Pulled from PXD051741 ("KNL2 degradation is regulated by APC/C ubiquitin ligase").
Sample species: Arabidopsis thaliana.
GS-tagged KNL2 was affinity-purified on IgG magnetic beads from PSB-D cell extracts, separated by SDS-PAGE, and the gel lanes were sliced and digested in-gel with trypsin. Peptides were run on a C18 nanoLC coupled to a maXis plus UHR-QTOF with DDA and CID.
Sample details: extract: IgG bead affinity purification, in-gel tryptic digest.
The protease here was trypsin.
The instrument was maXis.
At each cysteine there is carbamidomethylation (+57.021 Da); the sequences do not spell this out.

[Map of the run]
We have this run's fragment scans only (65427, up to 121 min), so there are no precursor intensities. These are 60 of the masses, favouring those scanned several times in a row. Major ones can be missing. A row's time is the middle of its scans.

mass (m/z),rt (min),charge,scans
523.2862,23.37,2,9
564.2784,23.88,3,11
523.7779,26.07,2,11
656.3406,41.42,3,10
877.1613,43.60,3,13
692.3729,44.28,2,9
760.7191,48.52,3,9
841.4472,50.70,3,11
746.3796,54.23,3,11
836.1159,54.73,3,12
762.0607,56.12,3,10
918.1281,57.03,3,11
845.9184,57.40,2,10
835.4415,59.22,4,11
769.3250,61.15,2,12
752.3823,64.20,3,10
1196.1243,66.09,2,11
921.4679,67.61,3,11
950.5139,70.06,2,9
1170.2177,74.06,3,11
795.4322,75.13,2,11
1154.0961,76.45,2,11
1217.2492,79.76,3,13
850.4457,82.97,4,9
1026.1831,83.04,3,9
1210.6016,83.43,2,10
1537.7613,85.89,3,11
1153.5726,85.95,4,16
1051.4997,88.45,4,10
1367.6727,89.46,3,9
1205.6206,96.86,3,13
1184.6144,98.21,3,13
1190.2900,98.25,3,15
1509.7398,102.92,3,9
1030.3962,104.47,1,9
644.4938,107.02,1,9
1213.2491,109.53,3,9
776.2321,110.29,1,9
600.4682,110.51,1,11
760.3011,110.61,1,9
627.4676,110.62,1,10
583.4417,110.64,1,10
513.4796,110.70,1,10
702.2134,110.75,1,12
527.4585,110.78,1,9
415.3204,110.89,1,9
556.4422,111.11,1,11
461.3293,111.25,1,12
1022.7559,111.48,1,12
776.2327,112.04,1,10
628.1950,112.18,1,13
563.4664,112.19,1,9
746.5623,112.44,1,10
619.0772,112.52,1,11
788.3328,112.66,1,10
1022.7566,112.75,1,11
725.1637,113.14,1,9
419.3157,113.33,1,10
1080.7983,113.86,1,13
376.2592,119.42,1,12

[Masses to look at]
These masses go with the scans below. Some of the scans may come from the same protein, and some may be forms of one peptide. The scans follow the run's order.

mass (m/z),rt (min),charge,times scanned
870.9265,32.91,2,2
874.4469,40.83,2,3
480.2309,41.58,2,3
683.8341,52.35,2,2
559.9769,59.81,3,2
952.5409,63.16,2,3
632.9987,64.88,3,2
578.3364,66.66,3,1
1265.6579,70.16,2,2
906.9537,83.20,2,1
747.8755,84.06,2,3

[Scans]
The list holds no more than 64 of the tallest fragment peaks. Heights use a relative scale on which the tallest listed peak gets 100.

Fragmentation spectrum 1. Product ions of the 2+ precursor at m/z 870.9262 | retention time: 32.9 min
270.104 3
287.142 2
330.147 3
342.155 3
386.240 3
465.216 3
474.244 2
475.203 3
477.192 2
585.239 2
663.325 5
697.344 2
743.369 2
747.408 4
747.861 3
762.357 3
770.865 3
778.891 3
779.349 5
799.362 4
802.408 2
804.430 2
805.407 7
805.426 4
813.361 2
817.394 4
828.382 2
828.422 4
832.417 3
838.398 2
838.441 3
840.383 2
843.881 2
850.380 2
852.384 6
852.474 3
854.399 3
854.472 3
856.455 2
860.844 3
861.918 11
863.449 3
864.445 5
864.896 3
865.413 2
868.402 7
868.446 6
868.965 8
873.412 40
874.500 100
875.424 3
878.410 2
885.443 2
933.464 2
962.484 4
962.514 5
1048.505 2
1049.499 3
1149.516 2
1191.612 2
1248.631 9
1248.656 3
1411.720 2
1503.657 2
Sequence: MPTYGTQVTVQTESAK
How sure: fairly high, 90%
Protein: DExH-box ATP-dependent RNA helicase DExH14 (BRR2C, Q9FNQ1)
Annotation: parent-H2O++ at 861.918 | y12 at 1248.631 | y15++ at 805.407 | y6 at 663.325 | y9 at 962.514 | b7 at 779.349 | b4-H2O at 475.203 | y14-H2O++ at 747.861 | y8 at 863.449 | b3 at 330.147 | y13 at 1411.720 | y11 at 1191.612 | b8 at 878.410 | y13-H2O++ at 697.344

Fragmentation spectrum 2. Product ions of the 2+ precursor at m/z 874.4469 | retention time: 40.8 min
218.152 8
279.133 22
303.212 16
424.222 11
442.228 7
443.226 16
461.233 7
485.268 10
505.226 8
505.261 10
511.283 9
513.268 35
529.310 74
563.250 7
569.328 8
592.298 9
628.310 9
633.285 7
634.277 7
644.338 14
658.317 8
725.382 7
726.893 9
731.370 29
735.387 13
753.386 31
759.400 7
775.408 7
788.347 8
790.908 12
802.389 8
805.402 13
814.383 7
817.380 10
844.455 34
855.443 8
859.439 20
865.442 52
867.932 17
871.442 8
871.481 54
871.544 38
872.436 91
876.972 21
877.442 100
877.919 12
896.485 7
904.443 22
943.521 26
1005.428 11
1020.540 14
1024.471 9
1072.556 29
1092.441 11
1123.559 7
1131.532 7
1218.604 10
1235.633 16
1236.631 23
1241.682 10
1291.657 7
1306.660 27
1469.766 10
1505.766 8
Sequence: ELAQAYEVLSDPEKR
How sure: high, 99%
Protein: Chaperone protein dnaJ 3 (ATJ3, Q94AW8) (or a close relative)
Annotation: y4 at 529.310 | parent-H2O++ at 865.442 | b5 at 513.268 | y7 at 844.455 | y13++ at 753.386 | y9 at 1072.556 | y6 at 731.370 | y11 at 1306.660 | y8 at 943.521 | y10 M+1 at 1236.631 | b8 at 904.443 | y10 at 1235.633 | y2 at 303.212 | y5 at 644.338 | b4-H2O at 424.222 | y10-NH3 at 1218.604 | b6-H2O at 658.317 | y13 at 1505.766 | b7-NH3 at 788.347 | b4 at 442.228

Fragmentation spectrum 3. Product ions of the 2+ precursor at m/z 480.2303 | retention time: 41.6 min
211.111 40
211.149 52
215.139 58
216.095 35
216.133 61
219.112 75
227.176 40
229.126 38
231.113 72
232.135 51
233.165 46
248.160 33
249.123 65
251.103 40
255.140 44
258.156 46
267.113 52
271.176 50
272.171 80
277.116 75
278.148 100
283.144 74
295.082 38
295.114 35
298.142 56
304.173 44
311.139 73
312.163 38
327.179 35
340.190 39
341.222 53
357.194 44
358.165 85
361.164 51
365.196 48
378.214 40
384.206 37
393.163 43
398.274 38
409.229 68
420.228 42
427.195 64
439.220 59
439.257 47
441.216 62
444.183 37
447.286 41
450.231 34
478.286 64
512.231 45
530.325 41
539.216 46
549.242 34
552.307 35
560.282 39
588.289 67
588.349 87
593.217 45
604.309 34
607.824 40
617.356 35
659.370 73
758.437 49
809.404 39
Sequence: no peptide assigned

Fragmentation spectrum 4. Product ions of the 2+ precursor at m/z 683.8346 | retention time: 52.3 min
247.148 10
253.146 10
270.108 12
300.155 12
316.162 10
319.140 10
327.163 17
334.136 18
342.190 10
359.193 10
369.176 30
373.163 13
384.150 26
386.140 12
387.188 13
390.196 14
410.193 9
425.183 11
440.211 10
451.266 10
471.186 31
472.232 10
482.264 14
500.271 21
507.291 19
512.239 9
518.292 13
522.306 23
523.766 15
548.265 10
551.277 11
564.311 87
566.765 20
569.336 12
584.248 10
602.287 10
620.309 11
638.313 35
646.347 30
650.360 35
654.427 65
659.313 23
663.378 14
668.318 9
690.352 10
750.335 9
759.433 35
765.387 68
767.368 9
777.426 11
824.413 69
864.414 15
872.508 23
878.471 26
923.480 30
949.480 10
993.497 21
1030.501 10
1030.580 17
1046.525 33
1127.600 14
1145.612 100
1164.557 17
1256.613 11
Sequence: EPFDIDQAYLR
How sure: high, 99%
Protein: DExH-box ATP-dependent RNA helicase DExH14 (BRR2C, Q9FNQ1)
Annotation: y6 at 765.387 | y5 at 650.360 | b4-H2O at 471.186 | y7 at 878.471 | y4 at 522.306 | y8 at 993.497 | y3 at 451.266

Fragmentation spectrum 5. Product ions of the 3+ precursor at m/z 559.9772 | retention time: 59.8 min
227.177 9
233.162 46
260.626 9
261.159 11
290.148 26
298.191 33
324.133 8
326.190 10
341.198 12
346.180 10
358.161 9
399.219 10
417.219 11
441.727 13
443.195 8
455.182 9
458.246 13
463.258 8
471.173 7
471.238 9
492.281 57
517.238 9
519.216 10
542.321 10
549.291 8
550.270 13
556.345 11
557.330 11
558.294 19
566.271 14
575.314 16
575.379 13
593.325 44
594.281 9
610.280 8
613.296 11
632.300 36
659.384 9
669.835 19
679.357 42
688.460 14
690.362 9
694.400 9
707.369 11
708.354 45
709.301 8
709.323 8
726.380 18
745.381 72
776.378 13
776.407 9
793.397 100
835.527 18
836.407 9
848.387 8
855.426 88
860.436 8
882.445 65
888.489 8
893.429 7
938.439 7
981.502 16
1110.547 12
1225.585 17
Sequence: LLIIDEVHLLNDDR
How sure: high, 99%
Protein: DExH-box ATP-dependent RNA helicase DExH14 (BRR2C, Q9FNQ1)
Annotation: y6 at 745.381 | y7 at 882.445 | y5 at 632.300 | y2 at 290.148 | y11++ at 669.835 | y12++ at 726.380 | y10 at 1225.585 | y8 at 981.502 | y7++ at 441.727 | y9 at 1110.547 | y10++ at 613.296 | y4 at 519.216 | b2 at 227.177 | int. IDE at 358.161

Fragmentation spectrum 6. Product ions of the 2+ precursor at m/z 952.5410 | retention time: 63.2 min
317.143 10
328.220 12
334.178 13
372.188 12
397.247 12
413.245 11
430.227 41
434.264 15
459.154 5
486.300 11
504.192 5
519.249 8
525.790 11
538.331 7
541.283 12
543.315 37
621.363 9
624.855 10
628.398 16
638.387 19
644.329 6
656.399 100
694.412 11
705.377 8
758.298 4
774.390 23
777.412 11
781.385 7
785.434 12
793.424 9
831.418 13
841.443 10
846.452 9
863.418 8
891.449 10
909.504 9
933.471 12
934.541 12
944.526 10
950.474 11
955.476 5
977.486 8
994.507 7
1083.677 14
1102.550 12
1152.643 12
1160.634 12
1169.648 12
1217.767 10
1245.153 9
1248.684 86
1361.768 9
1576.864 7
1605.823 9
Sequence: LLTSQLPIESQFISSLK
How sure: fairly high, 90%
Protein: DExH-box ATP-dependent RNA helicase DExH14 (BRR2C, Q9FNQ1)
Annotation: b6 at 656.399 | y11 at 1248.684 | int. LTSQ at 430.227 | b5 at 543.315 | b6-H2O at 638.387 | y4 at 434.264 | b4-H2O at 397.247 | b3 at 328.220 | y6 at 694.412 | int. TSQ at 317.143 | y12 at 1361.768 | y8 at 909.504 | y14 at 1576.864

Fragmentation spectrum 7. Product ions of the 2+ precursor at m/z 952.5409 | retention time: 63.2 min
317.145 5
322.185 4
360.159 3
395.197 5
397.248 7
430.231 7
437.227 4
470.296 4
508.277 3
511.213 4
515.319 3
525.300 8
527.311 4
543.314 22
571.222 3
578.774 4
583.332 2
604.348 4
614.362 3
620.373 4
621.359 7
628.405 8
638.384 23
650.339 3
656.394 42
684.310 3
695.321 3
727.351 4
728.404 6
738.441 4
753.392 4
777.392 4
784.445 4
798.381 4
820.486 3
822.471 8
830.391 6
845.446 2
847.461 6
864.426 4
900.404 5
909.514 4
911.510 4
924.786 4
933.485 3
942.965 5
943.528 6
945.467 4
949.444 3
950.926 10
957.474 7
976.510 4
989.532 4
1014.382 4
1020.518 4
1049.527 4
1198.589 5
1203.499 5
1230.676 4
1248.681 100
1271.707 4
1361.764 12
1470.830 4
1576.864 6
The same precursor as scan 6 and at about the same time. Recurring here: that scan's b5, b6, y8, y11, y12 and y14.
Sequence: LLTSQLPIESQFISSLK
How sure: fairly high, 90%
Protein: DExH-box ATP-dependent RNA helicase DExH14 (BRR2C, Q9FNQ1)
Annotation: y11 at 1248.681 | b6 at 656.394 | b6-H2O at 638.384 | b5 at 543.314 | y12 at 1361.764 | a6 at 628.405 | b5-H2O at 525.300 | y7 at 822.471 | b4-H2O at 397.248 | int. LTSQ at 430.231 | y14 at 1576.864 | parent-H2O++ at 943.528 | int. TSQ at 317.145 | y9-H2O at 1020.518 | y8 at 909.514 | b13 at 1470.830 | y11-H2O at 1230.676 | a5 at 515.319

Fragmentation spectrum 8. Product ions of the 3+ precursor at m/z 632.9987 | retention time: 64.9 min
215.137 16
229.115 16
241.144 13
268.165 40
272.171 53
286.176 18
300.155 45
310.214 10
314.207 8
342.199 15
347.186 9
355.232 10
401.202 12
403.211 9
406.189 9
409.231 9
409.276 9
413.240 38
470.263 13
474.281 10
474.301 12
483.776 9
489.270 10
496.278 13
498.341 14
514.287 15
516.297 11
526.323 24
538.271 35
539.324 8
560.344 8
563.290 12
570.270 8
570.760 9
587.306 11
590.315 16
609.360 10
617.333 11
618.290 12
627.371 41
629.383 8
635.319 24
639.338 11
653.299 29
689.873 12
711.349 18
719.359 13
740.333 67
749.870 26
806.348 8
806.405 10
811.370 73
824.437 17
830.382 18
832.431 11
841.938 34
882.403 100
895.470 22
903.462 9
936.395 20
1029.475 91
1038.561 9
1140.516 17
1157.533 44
Sequence: LTALDLIQFAASDEHPR
How sure: high, 99%
Protein: DExH-box ATP-dependent RNA helicase DExH14 (BRR2C, Q9FNQ1)
Annotation: y8 at 882.403 | y9 at 1029.475 | y7 at 811.370 | y6 at 740.333 | y2 at 272.171 | int. ALD at 300.155 | y10 at 1157.533 | b6 at 627.371 | b3-H2O at 268.165 | int. ALDL at 413.240 | y4 at 538.271 | y15++ at 841.938 | y5 at 653.299 | y13++ at 749.870 | b3 at 286.176 | y10-NH3 at 1140.516 | b2 at 215.137 | b5 at 514.287 | b5-H2O at 496.278 | int. DLIQ at 470.263 | int. TALD at 401.202 | y14++ at 806.405 | int. LIQ at 355.232 | b6-H2O at 609.360 | y7++ at 406.189 | y3 at 409.231 | y10-NH3++ at 570.760 | y10-H2O++ at 570.270

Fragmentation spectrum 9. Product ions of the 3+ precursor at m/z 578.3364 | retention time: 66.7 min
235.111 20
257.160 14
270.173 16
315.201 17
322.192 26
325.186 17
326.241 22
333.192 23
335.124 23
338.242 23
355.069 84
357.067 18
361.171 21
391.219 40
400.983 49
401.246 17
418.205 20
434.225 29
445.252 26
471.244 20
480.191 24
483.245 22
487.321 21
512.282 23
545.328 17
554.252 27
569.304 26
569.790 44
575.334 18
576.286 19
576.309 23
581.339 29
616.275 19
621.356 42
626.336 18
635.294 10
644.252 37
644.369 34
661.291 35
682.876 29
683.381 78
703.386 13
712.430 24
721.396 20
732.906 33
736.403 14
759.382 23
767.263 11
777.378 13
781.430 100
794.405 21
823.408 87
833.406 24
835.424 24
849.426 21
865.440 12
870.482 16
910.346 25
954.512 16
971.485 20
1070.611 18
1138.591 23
Sequence: VGLVILDEIHLLGADR
How sure: fairly high, 90%
Protein: DExH-box ATP-dependent RNA helicase DExH14 (BRR2C, Q9FNQ1)
Annotation: y7 at 781.430 | y10++ at 569.790 | y7++ at 391.219 | y6 at 644.369 | y12++ at 682.876 | y9++ at 512.282 | y10 at 1138.591 | int. LVI at 326.241 | y4 at 418.205 | int. ILDE at 471.244 | y11++ at 626.336 | b10++ at 545.328

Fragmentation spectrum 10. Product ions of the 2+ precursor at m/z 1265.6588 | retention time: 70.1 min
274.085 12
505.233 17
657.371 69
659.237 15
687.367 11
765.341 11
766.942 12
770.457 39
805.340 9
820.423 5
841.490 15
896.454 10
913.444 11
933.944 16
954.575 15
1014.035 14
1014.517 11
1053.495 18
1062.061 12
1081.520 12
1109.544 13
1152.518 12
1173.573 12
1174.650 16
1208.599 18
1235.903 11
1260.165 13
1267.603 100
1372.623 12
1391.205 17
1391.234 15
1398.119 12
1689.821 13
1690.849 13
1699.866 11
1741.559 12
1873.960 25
Sequence: TAFEDLIGSGEANSLALALPQGTVR
How sure: low, 60%
Protein: DExH-box ATP-dependent RNA helicase DExH14 (BRR2C, Q9FNQ1), if the peptide is right
Annotation: y6 at 657.371 | y7 at 770.457 | b19 at 1873.960 | int. FEDL at 505.233 | y8 at 841.490 | y9 at 954.575 | b17 at 1689.821

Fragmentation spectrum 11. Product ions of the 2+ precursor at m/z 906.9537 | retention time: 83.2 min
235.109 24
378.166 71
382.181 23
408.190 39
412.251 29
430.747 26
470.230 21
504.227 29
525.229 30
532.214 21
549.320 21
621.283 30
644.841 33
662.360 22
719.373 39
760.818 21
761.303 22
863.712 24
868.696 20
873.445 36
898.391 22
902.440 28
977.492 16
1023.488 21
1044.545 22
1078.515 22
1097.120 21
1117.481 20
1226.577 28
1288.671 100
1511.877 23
Sequence: YVDFPLTEILQMMGR
How sure: low, 60%
Protein: DExH-box ATP-dependent RNA helicase DExH14 (BRR2C, Q9FNQ1), if the peptide is right
Annotation: y11 at 1288.671 | b3 at 378.166 | y11++ at 644.841 | b4 at 525.229 | int. LQMM at 504.227 | y8 at 977.492

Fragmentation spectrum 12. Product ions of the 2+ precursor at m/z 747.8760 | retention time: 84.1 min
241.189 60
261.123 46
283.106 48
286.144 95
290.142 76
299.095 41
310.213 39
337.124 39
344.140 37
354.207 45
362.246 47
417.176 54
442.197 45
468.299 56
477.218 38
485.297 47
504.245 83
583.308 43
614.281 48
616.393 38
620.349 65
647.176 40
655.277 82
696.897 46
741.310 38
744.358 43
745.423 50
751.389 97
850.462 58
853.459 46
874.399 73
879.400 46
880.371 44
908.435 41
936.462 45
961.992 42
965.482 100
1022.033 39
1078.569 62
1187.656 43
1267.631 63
Sequence: DLGMLDVMQIFGR
How sure: high, 99%
Protein: DExH-box ATP-dependent RNA helicase DExH14 (BRR2C, Q9FNQ1)
Annotation: y8 at 965.482 | y6 at 751.389 | b3 at 286.144 | y5 at 620.349 | y9 at 1078.569 | y7 at 850.462 | b4 at 417.176 | b7 at 744.358

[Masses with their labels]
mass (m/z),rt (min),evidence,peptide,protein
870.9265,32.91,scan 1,MPTYGTQVTVQTESAK,BRR2C
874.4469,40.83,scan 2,ELAQAYEVLSDPEKR,ATJ3 (or a close relative)
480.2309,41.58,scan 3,unlabelled,-
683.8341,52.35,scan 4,EPFDIDQAYLR,BRR2C
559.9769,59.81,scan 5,LLIIDEVHLLNDDR,BRR2C
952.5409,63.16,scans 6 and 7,LLTSQLPIESQFISSLK,BRR2C
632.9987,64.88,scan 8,LTALDLIQFAASDEHPR,BRR2C
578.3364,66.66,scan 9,VGLVILDEIHLLGADR,BRR2C
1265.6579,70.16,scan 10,TAFEDLIGSGEANSLALALPQGTVR (uncertain),"BRR2C, if the peptide is right"
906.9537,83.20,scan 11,YVDFPLTEILQMMGR (uncertain),"BRR2C, if the peptide is right"
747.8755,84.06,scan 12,DLGMLDVMQIFGR,BRR2C

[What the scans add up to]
- Scans 1, 4, 5, 6, 7, 8, 9 and 12: 7 peptides of DExH-box ATP-dependent RNA helicase DExH14 (BRR2C, Q9FNQ1). These scans cover residues 85-95, 383-398, 637-650, 870-882, 909-925, 1476-1491 and 1599-1615 of its 2157 residues. Scans 10 and 11 may belong here too.